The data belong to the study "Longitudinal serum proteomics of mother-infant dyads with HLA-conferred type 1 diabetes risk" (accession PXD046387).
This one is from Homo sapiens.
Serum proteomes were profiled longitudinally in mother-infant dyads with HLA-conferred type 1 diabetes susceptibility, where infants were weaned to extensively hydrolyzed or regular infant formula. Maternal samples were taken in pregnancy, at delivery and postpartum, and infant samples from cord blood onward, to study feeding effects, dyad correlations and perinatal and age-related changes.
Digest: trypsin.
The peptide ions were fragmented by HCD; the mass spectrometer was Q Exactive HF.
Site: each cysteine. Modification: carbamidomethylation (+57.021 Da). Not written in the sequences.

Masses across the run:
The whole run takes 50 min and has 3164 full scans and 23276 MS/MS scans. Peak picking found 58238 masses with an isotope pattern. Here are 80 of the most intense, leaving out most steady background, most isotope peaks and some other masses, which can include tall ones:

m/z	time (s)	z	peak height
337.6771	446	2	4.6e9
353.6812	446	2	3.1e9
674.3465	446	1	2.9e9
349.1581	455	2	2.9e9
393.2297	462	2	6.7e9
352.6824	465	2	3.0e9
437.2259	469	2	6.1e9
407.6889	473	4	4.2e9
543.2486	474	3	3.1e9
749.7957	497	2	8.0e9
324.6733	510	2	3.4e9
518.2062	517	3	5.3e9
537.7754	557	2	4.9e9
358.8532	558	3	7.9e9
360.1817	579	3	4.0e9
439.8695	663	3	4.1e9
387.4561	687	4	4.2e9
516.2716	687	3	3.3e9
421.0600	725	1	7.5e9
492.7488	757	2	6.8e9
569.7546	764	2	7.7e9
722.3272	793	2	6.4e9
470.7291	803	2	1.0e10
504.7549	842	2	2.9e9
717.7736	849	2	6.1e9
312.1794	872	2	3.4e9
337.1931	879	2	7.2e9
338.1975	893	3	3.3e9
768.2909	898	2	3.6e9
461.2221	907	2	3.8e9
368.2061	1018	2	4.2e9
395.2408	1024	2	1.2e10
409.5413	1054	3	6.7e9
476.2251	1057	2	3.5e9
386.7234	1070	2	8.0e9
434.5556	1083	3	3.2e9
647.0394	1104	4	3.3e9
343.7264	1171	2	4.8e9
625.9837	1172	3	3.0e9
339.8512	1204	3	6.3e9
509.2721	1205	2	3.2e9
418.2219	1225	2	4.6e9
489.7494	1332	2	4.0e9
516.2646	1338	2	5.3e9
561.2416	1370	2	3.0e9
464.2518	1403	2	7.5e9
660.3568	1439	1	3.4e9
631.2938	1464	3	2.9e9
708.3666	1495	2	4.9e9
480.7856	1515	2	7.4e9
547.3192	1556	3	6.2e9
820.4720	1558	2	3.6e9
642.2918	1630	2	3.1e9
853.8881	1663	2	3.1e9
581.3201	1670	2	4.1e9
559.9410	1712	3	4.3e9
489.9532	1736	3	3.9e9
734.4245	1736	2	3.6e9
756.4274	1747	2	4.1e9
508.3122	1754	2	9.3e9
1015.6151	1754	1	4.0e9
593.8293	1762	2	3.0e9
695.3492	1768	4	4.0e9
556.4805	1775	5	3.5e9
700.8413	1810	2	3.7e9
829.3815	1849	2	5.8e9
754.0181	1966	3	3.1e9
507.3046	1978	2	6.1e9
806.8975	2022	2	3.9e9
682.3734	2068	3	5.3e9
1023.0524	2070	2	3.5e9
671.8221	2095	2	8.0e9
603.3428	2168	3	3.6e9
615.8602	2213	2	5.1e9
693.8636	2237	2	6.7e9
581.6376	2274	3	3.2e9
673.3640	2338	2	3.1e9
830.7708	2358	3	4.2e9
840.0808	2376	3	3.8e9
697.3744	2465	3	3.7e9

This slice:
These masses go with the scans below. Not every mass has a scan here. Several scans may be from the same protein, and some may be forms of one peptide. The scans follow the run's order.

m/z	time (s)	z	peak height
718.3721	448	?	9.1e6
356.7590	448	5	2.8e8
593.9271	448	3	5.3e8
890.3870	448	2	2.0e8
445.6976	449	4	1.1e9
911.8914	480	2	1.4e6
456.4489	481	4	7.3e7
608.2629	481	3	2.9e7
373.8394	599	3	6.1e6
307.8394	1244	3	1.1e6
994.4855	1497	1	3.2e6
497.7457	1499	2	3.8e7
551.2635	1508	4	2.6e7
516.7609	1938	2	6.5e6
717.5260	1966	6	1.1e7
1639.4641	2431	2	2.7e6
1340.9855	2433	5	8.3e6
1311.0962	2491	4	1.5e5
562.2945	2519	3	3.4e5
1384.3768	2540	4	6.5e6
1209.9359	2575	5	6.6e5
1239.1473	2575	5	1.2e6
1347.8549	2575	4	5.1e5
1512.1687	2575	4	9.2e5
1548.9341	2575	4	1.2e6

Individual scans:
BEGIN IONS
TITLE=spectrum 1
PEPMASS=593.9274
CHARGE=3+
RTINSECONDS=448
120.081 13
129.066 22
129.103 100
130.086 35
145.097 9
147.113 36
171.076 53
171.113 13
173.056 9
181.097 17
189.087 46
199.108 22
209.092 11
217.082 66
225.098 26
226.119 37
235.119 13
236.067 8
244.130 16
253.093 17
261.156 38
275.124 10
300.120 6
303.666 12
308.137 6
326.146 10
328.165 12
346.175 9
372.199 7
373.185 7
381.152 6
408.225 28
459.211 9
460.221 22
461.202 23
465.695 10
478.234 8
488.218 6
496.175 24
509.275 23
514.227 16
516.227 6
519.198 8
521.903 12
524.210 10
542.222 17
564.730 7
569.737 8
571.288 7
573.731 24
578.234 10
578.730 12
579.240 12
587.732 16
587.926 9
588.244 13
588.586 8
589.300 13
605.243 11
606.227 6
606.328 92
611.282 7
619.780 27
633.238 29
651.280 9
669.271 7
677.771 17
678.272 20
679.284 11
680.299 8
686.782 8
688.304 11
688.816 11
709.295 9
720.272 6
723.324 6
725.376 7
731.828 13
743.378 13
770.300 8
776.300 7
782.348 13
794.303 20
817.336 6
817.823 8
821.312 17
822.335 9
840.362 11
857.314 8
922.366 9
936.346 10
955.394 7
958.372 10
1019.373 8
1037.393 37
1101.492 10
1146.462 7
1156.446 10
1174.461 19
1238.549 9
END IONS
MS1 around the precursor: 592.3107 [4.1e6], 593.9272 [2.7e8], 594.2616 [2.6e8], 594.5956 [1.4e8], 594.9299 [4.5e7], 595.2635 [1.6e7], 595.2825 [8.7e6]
Shortlist:
1. TDTSHHDQDHPTFNK, 99%
From: Alpha-1-antitrypsin (SERPINA1, P01009)
Ions assigned: immonium F (120.081) | y1-H2O (129.103) | y1-NH3 (130.086) | y1 (147.113) | internal PT-CO (171.113) | internal PT-H2O (181.097) | a2 (189.087) | internal PT (199.108) | b2 (217.082) | internal SH (225.098) | internal HP (235.119) | y2-NH3 (244.130) | internal HD (253.093) | y2 (261.156) | internal HH (275.124) | b3-H2O (300.120) | y5++ (303.666) | internal TSH-H2O (308.137) | internal TSH (326.146) | internal PTF-H2O (328.165) | internal PTF (346.175) | y6++ (372.199) | internal HDQ (381.152) | y3 (408.225) | internal PTFN (460.221) | y12+++ (488.218) | y4 (509.275) | a5 (514.227) | b9++ (519.198) | y13+++ (521.903) | b5-H2O (524.210) | b5 (542.222) | b10-H2O++ (578.730) | b10++ (587.732) | precursor-H2O+++ (587.926) | precursor-NH3+++ (588.244) | y5-NH3 (589.300) | y5 (606.328) | y10++ (619.780) | b12-H2O++ (677.771) | b12-NH3++ (678.272) | b6 (679.284) | b12++ (686.782) | y11++ (688.304) | y12-NH3++ (723.324) | y6-H2O (725.376) | y12++ (731.828) | y6 (743.378) | b7-H2O (776.300) | y13++ (782.348) | b7 (794.303) | b14++ (817.336) | b8 (922.366) | b9-H2O (1019.373) | b9 (1037.393) | y9 (1101.492) | a10 (1146.462) | b10-H2O (1156.446) | b10 (1174.461) | y10 (1238.549)

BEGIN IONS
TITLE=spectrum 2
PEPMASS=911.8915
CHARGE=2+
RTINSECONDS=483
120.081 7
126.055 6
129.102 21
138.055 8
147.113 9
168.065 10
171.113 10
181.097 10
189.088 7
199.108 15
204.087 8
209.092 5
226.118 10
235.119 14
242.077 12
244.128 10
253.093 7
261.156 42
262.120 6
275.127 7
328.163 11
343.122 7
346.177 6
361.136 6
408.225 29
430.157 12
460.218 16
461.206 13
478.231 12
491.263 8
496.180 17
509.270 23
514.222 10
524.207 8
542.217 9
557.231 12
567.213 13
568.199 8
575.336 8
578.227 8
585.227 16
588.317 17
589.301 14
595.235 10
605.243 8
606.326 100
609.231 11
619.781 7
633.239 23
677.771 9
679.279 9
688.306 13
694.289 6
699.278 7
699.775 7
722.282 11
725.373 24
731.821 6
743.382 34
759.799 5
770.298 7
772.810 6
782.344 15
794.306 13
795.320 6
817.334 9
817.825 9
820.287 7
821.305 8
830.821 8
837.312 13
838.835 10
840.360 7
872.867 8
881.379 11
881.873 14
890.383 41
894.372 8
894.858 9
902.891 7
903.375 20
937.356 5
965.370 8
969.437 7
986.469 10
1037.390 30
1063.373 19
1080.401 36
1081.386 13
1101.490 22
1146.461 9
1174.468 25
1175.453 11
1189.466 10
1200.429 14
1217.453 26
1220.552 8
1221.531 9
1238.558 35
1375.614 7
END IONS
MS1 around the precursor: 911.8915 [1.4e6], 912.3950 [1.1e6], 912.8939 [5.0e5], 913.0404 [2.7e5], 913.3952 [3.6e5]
Relative to scan 1, the neutral mass is about 43.01 Da heavier. Recurring here: scan 1's y5, y6, y9, y10, y10++, y11++, y12++ and y13++. Moved by the same mass: that scan's b5 to 585.227, b6 to 722.282, b7 to 837.312, b8 to 965.370, b9 to 1080.401.
Shortlist:
1. (carb)-TDTSHHDQDHPTFNK, 90%
From: Alpha-1-antitrypsin (SERPINA1, P01009)
Ions assigned: immonium F (120.081) | y1-H2O (129.102) | y1 (147.113) | internal PT-CO (171.113) | internal PT-H2O (181.097) | internal TS (189.088) | internal PT (199.108) | internal HP (235.119) | b2-H2O (242.077) | y2-NH3 (244.128) | internal HD (253.093) | y2 (261.156) | internal FN (262.120) | internal HH (275.127) | internal PTF-H2O (328.163) | b3-H2O (343.122) | internal PTF (346.177) | b3 (361.136) | y3 (408.225) | b4-H2O (430.157) | internal PTFN (460.218) | y4-H2O (491.263) | internal HDQD (496.180) | y4 (509.270) | a5 (557.231) | b5-H2O (567.213) | b5 (585.227) | y5-H2O (588.317) | y5-NH3 (589.301) | y5 (606.326) | b10++ (609.231) | y10++ (619.781) | y11++ (688.306) | a6 (694.289) | b12-H2O++ (699.278) | b12-NH3++ (699.775) | b6 (722.282) | y6-H2O (725.373) | y12++ (731.821) | y6 (743.382) | b13-H2O++ (772.810) | y13++ (782.344) | b7 (837.312) | b14++ (838.835) | precursor-H2O++ (902.891) | precursor-NH3++ (903.375) | b8 (965.370) | y8-NH3 (969.437) | y8 (986.469) | b9-NH3 (1063.373) | b9 (1080.401) | y9 (1101.490) | a10 (1189.466) | b10-NH3 (1200.429) | b10 (1217.453) | y10-H2O (1220.552) | y10-NH3 (1221.531) | y10 (1238.558) | y11 (1375.614)

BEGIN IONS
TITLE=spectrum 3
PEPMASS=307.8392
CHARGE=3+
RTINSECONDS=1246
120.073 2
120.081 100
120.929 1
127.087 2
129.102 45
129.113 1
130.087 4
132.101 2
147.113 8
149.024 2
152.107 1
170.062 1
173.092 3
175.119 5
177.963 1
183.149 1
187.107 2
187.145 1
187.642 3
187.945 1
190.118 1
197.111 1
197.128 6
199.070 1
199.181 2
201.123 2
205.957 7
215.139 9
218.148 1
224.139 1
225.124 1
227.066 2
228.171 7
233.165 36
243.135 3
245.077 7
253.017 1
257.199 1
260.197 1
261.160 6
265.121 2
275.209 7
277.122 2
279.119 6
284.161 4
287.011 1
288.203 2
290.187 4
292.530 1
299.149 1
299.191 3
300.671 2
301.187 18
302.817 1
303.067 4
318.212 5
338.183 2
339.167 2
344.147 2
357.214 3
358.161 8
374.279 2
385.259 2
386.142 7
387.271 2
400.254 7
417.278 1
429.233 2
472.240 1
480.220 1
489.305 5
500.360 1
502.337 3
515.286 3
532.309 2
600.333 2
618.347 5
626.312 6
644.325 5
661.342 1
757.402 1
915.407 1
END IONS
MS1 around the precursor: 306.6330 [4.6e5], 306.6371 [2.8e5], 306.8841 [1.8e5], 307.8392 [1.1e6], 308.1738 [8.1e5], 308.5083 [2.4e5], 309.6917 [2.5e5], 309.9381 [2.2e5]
Shortlist:
1. (carb)-FLEDVKK, 55%
2. FLEDVK(carb)K, 30%
The site of the modification is ambiguous.
From: Alpha-1-antitrypsin (SERPINA1, P01009)
Ions assigned (best match): immonium F (120.081) | y1-H2O (129.102) | y1-NH3 (130.087) | y1 (147.113) | y3++ (187.642) | y2-H2O (257.199) | y2 (275.209) | y5-H2O++ (300.671) | internal EDV (344.147) | y6-H2O++ (357.214) | internal LED (358.161) | y3 (374.279) | internal EDVK (472.240) | y4 (489.305) | y5-H2O (600.333) | y5 (618.347)

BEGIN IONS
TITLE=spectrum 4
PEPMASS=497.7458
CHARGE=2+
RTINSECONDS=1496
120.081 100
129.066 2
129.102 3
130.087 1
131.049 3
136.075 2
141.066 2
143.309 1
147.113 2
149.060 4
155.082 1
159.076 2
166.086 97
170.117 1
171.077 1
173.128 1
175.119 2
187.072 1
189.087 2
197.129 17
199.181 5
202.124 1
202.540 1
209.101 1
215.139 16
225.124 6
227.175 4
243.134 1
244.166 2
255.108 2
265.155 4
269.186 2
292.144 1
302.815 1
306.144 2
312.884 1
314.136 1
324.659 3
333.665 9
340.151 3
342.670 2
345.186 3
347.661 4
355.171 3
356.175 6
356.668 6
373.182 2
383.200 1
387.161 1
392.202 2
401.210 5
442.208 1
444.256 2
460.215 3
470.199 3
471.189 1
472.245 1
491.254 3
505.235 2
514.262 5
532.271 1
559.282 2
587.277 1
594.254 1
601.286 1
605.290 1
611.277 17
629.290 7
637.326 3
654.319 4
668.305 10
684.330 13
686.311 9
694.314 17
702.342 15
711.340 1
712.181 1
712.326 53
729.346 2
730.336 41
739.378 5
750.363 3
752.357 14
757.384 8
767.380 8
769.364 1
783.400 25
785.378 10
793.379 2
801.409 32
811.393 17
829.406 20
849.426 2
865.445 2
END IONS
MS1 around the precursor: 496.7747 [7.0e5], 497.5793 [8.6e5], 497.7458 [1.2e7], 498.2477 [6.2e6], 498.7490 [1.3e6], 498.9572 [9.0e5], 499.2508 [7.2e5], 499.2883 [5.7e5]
Shortlist:
1. ELDRDTVF, 99%
From: Alpha-1-antitrypsin (SERPINA1, P01009)
Ions assigned: immonium F (120.081) | y1 (166.086) | a2 (215.139) | b2-H2O (225.124) | b2 (243.134) | y2 (265.155) | b5-H2O++ (306.144) | b3-H2O (340.151) | internal RDT-H2O (355.171) | b6-H2O++ (356.668) | internal RDT (373.182) | internal DRD (387.161) | b4 (514.262) | b5-H2O (611.277) | b5 (629.290) | y5 (637.326) | a6 (702.342) | b6-H2O (712.326) | b6 (730.336) | y6 (752.357) | a7 (801.409) | b7-H2O (811.393) | b7 (829.406) | y7 (865.445)

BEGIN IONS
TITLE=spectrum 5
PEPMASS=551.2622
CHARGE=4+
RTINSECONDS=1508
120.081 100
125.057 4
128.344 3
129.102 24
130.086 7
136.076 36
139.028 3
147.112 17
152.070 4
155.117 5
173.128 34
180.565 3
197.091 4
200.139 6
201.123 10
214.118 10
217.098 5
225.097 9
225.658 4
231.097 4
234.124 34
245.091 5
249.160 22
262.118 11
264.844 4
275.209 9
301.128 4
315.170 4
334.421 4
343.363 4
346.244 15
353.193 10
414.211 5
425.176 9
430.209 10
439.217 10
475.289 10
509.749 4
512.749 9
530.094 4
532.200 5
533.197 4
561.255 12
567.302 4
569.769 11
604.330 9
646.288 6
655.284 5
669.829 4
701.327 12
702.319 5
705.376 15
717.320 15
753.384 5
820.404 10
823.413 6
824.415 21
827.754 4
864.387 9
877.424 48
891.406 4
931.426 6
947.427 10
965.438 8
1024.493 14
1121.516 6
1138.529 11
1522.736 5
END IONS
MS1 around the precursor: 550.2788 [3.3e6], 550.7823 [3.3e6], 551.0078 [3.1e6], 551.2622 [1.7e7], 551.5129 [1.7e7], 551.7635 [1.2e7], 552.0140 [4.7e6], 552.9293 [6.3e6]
Shortlist:
1. LYH(ox)SEAFTVNFGDTEEAKK, 70%
From: Alpha-1-antitrypsin (SERPINA1, P01009), if the peptide is right
Ions assigned: immonium F (120.081) | y1-H2O (129.102) | y1-NH3 (130.086) | immonium Y (136.076) | y1 (147.112) | internal TV-CO (173.128) | internal AK (200.139) | internal TV (201.123) | internal VN (214.118) | internal TE (231.097) | internal NF-CO (234.124) | a2 (249.160) | internal NF (262.118) | y2 (275.209) | y3 (346.244) | y6++ (353.193) | b3 (430.209) | y8++ (439.217) | y4 (475.289) | y9++ (512.749) | internal YH(ox)SE (533.197) | y10-NH3++ (561.255) | y10++ (569.769) | y5 (604.330) | b5 (646.288) | y12++ (669.829) | y6 (705.376) | b6 (717.320) | y7 (820.404) | b7 (864.387) | y8 (877.424) | b8-H2O (947.427) | b8 (965.438) | y9 (1024.493) | y10-NH3 (1121.516) | y10 (1138.529)

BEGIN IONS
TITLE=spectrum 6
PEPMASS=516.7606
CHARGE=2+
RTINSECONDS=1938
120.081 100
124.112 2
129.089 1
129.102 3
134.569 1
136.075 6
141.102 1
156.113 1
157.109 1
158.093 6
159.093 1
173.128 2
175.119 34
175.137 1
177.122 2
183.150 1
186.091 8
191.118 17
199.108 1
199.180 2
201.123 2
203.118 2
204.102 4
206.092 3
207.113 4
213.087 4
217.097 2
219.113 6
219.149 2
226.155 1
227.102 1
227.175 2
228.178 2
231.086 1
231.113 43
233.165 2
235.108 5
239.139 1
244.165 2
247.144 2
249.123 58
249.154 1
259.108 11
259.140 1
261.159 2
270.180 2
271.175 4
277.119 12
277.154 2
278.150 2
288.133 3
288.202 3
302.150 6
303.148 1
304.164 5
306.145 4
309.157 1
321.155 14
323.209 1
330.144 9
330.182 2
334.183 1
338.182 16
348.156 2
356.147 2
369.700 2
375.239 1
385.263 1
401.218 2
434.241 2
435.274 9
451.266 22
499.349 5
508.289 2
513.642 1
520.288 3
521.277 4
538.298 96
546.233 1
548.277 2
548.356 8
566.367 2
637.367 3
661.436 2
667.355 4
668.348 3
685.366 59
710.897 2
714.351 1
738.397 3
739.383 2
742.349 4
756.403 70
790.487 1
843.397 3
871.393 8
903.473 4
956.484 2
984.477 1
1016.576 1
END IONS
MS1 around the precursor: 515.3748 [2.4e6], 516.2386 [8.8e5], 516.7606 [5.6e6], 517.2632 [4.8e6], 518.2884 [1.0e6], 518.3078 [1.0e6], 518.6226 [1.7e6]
Shortlist:
1. EFAFSLYR, 99%
From: Alpha-1-antitrypsin (SERPINA1, P01009)
Ions assigned: immonium F (120.081) | immonium Y (136.075) | y1-H2O (157.109) | y1-NH3 (158.093) | internal SL-CO (173.128) | y1 (175.119) | internal FA-CO (191.118) | internal SL (201.123) | internal FS-CO (207.113) | internal FS-H2O (217.097) | internal FA (219.113) | internal FS (235.108) | a2 (249.123) | b2-H2O (259.108) | b2 (277.119) | internal LY (277.154) | internal AFS-H2O (288.133) | internal AFS (306.145) | y2-NH3 (321.155) | b3-H2O (330.144) | y5-H2O++ (334.183) | y2 (338.182) | b3 (348.156) | y6-H2O++ (369.700) | y3-NH3 (434.241) | y3 (451.266) | y4-H2O (520.288) | y4 (538.298) | y5-H2O (667.355) | y5 (685.366) | y6-H2O (738.397) | y6-NH3 (739.383) | y6 (756.403) | y7 (903.473)

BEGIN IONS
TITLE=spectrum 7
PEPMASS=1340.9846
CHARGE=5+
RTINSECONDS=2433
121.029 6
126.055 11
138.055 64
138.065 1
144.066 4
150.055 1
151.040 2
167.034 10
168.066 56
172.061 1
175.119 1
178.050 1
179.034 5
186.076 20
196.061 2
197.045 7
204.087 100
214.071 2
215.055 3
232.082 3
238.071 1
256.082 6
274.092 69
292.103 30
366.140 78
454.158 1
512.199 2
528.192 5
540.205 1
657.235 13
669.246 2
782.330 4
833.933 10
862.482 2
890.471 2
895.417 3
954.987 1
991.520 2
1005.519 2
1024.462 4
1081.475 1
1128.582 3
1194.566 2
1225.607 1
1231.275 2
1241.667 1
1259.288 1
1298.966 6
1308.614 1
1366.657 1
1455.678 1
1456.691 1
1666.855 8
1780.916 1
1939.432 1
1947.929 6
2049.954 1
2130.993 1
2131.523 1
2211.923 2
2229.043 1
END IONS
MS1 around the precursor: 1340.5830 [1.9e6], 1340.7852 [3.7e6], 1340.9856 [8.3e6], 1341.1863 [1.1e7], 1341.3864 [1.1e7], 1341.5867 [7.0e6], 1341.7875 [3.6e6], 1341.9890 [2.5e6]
Shortlist:
1. ADTHDEILEGLNFN(HexNAc5Hex6Fuc1NeuAc3)LTEIPEAQIHEGFQELLR with an M+2 precursor, 90%
From: Alpha-1-antitrypsin (SERPINA1, P01009)
Ions assigned: ox HexNAc fragment (138.055) | ox HexNAc fragment (144.066) | ox HexNAc-2H2O (168.066) | y1 (175.119) | ox HexNAc-H2O (186.076) | ox HexNAc (204.087) | ox NeuAc-H2O (274.092) | ox NeuAc (292.103) | ox HexHexNAc (366.140) | ox HexHexNAcFuc (512.199) | ox Hex2HexNAc (528.192) | b5 (540.205) | ox HexHexNAcNeuAc (657.235) | b6 (669.246) | b7 (782.330) | y14++ (833.933) | y7 (862.482) | y15++ (890.471) | b8 (895.417) | y16++ (954.987) | y8 (991.520) | y17++ (1005.519) | b9 (1024.462) | b10 (1081.475) | y9 (1128.582) | b11 (1194.566) | Y0+++ (1231.275) | y10 (1241.667) | Y1+++ (1298.966) | b12 (1308.614) | Y2+++ (1366.657) | b13 (1455.678) | b13 isotope (1456.691) | y14 (1666.855)

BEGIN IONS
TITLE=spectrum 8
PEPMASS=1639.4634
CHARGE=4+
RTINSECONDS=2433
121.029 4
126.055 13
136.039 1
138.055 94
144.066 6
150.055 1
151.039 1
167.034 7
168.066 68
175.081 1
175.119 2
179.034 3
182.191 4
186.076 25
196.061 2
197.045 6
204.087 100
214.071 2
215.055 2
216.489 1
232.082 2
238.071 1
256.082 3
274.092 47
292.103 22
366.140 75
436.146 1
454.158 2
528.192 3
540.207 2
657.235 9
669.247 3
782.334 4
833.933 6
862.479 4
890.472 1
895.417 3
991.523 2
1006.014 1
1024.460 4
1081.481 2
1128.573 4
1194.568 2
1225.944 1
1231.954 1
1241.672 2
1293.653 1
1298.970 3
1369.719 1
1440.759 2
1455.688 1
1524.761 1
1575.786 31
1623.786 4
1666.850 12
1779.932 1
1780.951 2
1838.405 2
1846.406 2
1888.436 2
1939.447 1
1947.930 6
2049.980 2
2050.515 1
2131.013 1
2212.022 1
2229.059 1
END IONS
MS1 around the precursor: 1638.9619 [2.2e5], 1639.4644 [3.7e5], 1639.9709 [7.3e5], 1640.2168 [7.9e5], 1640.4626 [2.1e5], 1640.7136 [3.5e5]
Shortlist:
1. ADTHDEILEGLNFN(HexNAc5Hex6NeuAc3)LTEIPEAQIHEGFQELLR with an M+2 precursor, 90%
From: Alpha-1-antitrypsin (SERPINA1, P01009)
Ions assigned: ox HexNAc fragment (138.055) | ox HexNAc fragment (144.066) | ox HexNAc-2H2O (168.066) | y1 (175.119) | ox HexNAc-H2O (186.076) | ox HexNAc (204.087) | ox NeuAc-H2O (274.092) | ox NeuAc (292.103) | ox HexHexNAc (366.140) | ox Hex2HexNAc (528.192) | b5 (540.207) | ox HexHexNAcNeuAc (657.235) | b6 (669.247) | b7 (782.334) | y14++ (833.933) | y7 (862.479) | y15++ (890.472) | b8 (895.417) | y8 (991.523) | b9 (1024.460) | b10 (1081.481) | y9 (1128.573) | b11 (1194.568) | y10 (1241.672) | Y1+++ (1298.970) | y11 (1369.719) | y12 (1440.759) | b13 (1455.688) | y14 (1666.850) | y15 (1779.932) | Y0++ (1846.406)

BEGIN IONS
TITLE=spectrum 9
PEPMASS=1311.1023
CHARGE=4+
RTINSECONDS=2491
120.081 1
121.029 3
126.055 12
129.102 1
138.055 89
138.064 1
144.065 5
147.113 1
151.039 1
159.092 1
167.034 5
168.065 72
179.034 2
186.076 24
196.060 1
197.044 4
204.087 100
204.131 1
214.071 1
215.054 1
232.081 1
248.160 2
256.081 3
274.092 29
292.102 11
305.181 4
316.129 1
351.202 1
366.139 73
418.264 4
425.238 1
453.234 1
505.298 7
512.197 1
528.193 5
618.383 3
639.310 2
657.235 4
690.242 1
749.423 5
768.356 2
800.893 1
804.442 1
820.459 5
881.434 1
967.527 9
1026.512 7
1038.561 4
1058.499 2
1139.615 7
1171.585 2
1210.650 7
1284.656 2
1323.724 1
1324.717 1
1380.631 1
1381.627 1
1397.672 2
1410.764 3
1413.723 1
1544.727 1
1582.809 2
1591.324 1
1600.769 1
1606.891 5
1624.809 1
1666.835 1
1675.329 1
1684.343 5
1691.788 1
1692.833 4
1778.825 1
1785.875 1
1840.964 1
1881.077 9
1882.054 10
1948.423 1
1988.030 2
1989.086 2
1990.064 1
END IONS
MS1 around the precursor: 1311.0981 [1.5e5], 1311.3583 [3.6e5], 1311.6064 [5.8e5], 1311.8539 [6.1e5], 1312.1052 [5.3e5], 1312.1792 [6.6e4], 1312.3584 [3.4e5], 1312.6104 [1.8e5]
Shortlist: unknown

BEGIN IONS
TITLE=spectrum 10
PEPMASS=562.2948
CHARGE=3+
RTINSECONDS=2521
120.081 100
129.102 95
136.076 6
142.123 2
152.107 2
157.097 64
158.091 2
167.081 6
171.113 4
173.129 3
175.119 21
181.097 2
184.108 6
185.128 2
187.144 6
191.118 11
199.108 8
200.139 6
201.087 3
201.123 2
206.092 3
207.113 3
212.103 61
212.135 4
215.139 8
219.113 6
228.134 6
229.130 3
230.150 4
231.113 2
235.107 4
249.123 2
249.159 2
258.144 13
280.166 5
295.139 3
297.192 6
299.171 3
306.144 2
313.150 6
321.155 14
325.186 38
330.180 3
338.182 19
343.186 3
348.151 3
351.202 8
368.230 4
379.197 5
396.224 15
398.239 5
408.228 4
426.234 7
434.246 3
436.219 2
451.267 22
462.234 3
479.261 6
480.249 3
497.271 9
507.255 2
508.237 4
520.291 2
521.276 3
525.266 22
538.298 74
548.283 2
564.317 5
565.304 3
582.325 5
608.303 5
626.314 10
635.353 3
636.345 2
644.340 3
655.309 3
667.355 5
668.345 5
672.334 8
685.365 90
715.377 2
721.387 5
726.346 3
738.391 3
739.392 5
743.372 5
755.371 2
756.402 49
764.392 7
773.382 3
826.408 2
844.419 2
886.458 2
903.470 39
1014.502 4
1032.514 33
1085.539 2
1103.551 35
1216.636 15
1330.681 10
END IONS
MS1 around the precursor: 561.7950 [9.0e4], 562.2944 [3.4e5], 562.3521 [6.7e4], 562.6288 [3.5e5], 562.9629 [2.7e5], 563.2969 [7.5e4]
Compared with scan 6, this peptide measures about 652.36 Da heavier. The peaks in common include scan 6's y1, y2, y3, y4, y5, y6 and y7.
Shortlist:
1. (carb)-ITPNLAEFAFSLYR, 85%
From: Alpha-1-antitrypsin (SERPINA1, P01009)
Ions assigned: immonium F (120.081) | a1 (129.102) | immonium Y (136.076) | b1 (157.097) | y1-NH3 (158.091) | internal TP-CO (171.113) | internal SL-CO (173.129) | y1 (175.119) | internal TP-H2O (181.097) | internal PN-CO (184.108) | internal LA (185.128) | internal FA-CO (191.118) | internal TP (199.108) | internal NL-CO (200.139) | internal AE (201.087) | internal SL (201.123) | internal FS-CO (207.113) | internal PN (212.103) | internal FA (219.113) | internal NL (228.134) | a2 (230.150) | internal FS (235.107) | b2 (258.144) | internal TPN-H2O (295.139) | internal NLA (299.171) | internal AFS (306.144) | internal TPN (313.150) | y2-NH3 (321.155) | internal PNL (325.186) | y2 (338.182) | y5++ (343.186) | internal PNLA (396.224) | internal TPNL (426.234) | y3 (451.267) | y4-H2O (520.291) | y4-NH3 (521.276) | internal PNLAE (525.266) | y4 (538.298) | b5-H2O (564.317) | b5 (582.325) | b6-H2O (635.353) | y5-H2O (667.355) | y5-NH3 (668.345) | internal PNLAEF (672.334) | y5 (685.365) | y6-H2O (738.391) | y6 (756.402) | b7-H2O (764.392) | y7 (903.470) | y8-H2O (1014.502) | y8 (1032.514) | y9-H2O (1085.539) | y9 (1103.551) | y10 (1216.636) | y11 (1330.681)

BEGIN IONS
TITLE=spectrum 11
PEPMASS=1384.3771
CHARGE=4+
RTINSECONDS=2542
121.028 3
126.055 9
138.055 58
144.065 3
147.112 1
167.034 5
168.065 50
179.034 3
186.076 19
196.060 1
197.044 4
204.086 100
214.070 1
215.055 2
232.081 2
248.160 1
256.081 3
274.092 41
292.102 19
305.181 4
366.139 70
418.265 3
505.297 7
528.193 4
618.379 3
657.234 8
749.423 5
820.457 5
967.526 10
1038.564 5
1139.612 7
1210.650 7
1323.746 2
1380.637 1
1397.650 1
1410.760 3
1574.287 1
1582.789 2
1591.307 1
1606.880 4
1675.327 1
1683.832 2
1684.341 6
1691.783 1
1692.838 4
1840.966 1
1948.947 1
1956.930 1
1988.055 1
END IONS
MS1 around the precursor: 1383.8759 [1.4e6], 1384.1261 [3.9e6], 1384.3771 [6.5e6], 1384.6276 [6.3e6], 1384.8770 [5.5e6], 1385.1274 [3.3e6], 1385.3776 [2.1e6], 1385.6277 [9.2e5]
Shortlist: no confident match

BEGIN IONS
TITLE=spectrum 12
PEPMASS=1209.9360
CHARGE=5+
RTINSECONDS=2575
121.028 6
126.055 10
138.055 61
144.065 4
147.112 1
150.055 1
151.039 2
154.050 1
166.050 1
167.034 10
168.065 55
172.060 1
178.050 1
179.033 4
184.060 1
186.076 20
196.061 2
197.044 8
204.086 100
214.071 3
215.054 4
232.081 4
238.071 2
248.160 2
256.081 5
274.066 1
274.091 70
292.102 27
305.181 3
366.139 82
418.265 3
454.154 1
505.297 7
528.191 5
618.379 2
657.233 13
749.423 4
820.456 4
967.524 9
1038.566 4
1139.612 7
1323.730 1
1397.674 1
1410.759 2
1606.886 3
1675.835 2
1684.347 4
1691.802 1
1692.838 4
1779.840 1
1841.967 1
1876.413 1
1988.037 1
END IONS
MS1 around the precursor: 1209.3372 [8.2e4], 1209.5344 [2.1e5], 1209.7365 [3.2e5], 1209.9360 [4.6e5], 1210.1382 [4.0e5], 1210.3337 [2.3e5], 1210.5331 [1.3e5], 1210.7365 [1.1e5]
Shortlist: unassigned

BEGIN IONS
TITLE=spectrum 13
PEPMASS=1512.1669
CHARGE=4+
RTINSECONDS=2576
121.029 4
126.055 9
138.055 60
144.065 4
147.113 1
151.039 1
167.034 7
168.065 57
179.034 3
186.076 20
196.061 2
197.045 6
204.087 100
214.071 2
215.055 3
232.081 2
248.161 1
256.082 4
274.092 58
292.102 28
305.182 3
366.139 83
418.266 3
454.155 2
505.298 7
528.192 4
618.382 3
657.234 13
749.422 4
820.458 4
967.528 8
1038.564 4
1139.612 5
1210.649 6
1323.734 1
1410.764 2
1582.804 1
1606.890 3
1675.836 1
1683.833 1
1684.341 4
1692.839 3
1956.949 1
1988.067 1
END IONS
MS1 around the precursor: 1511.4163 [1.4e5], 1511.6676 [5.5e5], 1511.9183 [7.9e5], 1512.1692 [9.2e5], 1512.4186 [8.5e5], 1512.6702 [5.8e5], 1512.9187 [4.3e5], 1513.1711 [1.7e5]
Shortlist: unidentified

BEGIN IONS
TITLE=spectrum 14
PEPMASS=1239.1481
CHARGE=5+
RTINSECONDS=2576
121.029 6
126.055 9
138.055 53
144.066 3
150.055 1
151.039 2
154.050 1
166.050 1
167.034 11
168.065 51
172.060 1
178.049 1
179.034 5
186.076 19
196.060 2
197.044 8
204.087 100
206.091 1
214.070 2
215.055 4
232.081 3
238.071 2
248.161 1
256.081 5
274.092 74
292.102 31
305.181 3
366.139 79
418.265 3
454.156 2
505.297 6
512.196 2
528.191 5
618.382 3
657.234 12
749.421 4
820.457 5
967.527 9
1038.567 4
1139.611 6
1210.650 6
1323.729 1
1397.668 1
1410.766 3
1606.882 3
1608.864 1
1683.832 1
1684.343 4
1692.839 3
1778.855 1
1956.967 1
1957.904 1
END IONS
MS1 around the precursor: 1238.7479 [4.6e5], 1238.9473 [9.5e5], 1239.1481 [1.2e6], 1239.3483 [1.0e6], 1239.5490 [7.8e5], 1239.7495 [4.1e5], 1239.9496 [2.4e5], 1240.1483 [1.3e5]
Shortlist: not identified

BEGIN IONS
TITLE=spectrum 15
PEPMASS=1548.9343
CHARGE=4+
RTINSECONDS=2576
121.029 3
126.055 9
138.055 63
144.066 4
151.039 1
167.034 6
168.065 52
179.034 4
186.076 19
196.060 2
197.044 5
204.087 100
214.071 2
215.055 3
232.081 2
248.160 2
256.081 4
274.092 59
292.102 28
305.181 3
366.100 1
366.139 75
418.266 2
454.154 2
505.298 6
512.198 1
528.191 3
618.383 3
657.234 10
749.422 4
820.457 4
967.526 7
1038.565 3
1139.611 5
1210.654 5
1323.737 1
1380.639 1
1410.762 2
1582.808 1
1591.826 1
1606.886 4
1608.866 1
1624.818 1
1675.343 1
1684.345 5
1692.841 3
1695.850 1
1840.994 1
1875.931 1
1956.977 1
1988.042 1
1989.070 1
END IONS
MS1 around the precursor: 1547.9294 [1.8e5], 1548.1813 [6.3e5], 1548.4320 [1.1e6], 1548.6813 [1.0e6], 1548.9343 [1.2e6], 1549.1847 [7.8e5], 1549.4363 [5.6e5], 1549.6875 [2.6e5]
Shortlist: no reliable match

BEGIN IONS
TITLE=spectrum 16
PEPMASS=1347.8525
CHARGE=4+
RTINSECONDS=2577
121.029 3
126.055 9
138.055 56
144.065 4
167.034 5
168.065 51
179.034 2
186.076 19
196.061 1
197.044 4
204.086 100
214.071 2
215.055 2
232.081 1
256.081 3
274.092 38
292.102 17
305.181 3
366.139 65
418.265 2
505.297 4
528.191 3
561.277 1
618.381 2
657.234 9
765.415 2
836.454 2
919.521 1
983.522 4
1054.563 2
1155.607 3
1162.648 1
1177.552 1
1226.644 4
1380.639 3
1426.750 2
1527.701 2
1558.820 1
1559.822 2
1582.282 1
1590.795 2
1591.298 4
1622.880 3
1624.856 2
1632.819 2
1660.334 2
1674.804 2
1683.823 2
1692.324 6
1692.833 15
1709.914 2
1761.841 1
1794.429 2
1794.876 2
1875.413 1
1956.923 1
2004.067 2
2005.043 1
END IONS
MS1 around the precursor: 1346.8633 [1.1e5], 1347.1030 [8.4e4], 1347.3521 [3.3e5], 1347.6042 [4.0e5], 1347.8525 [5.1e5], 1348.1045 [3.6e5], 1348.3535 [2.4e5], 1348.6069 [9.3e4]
Shortlist: unidentified

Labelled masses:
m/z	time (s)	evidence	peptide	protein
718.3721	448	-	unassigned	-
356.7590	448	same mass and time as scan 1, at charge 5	TDTSHHDQDHPTFNK	SERPINA1
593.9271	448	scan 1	TDTSHHDQDHPTFNK	SERPINA1
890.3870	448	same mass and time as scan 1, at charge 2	TDTSHHDQDHPTFNK	SERPINA1
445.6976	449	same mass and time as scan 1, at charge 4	TDTSHHDQDHPTFNK	SERPINA1
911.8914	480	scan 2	(carb)-TDTSHHDQDHPTFNK	SERPINA1
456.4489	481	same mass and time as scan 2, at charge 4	(carb)-TDTSHHDQDHPTFNK	SERPINA1
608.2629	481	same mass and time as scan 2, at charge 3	(carb)-TDTSHHDQDHPTFNK	SERPINA1
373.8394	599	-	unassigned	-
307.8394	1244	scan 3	(carb)-FLEDVKK (site uncertain)	SERPINA1
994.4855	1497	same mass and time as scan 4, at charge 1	ELDRDTVF	SERPINA1
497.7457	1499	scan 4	ELDRDTVF	SERPINA1
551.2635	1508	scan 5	LYH(ox)SEAFTVNFGDTEEAKK (uncertain)	SERPINA1, if the peptide is right
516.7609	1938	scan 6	EFAFSLYR	SERPINA1
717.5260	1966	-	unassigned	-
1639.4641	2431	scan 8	ADTHDEILEGLNFN(HexNAc5Hex6NeuAc3)LTEIPEAQIHEGFQELLR with an M+2 precursor	SERPINA1
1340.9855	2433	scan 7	ADTHDEILEGLNFN(HexNAc5Hex6Fuc1NeuAc3)LTEIPEAQIHEGFQELLR with an M+2 precursor	SERPINA1
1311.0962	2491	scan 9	unassigned	-
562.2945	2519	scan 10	(carb)-ITPNLAEFAFSLYR	SERPINA1
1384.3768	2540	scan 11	unassigned	-
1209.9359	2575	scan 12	unassigned	-
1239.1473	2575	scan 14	unassigned	-
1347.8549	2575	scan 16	unassigned	-
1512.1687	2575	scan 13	unassigned	-
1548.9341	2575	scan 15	unassigned	-

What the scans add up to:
- Scans 1, 2, 3, 4, 6, 7, 8 and 10: 6 peptides of Alpha-1-antitrypsin (SERPINA1, P01009). These scans cover residues 35-63, 94-125, 154-160 and 199-206 of its 418 residues. Scan 5 may belong here too.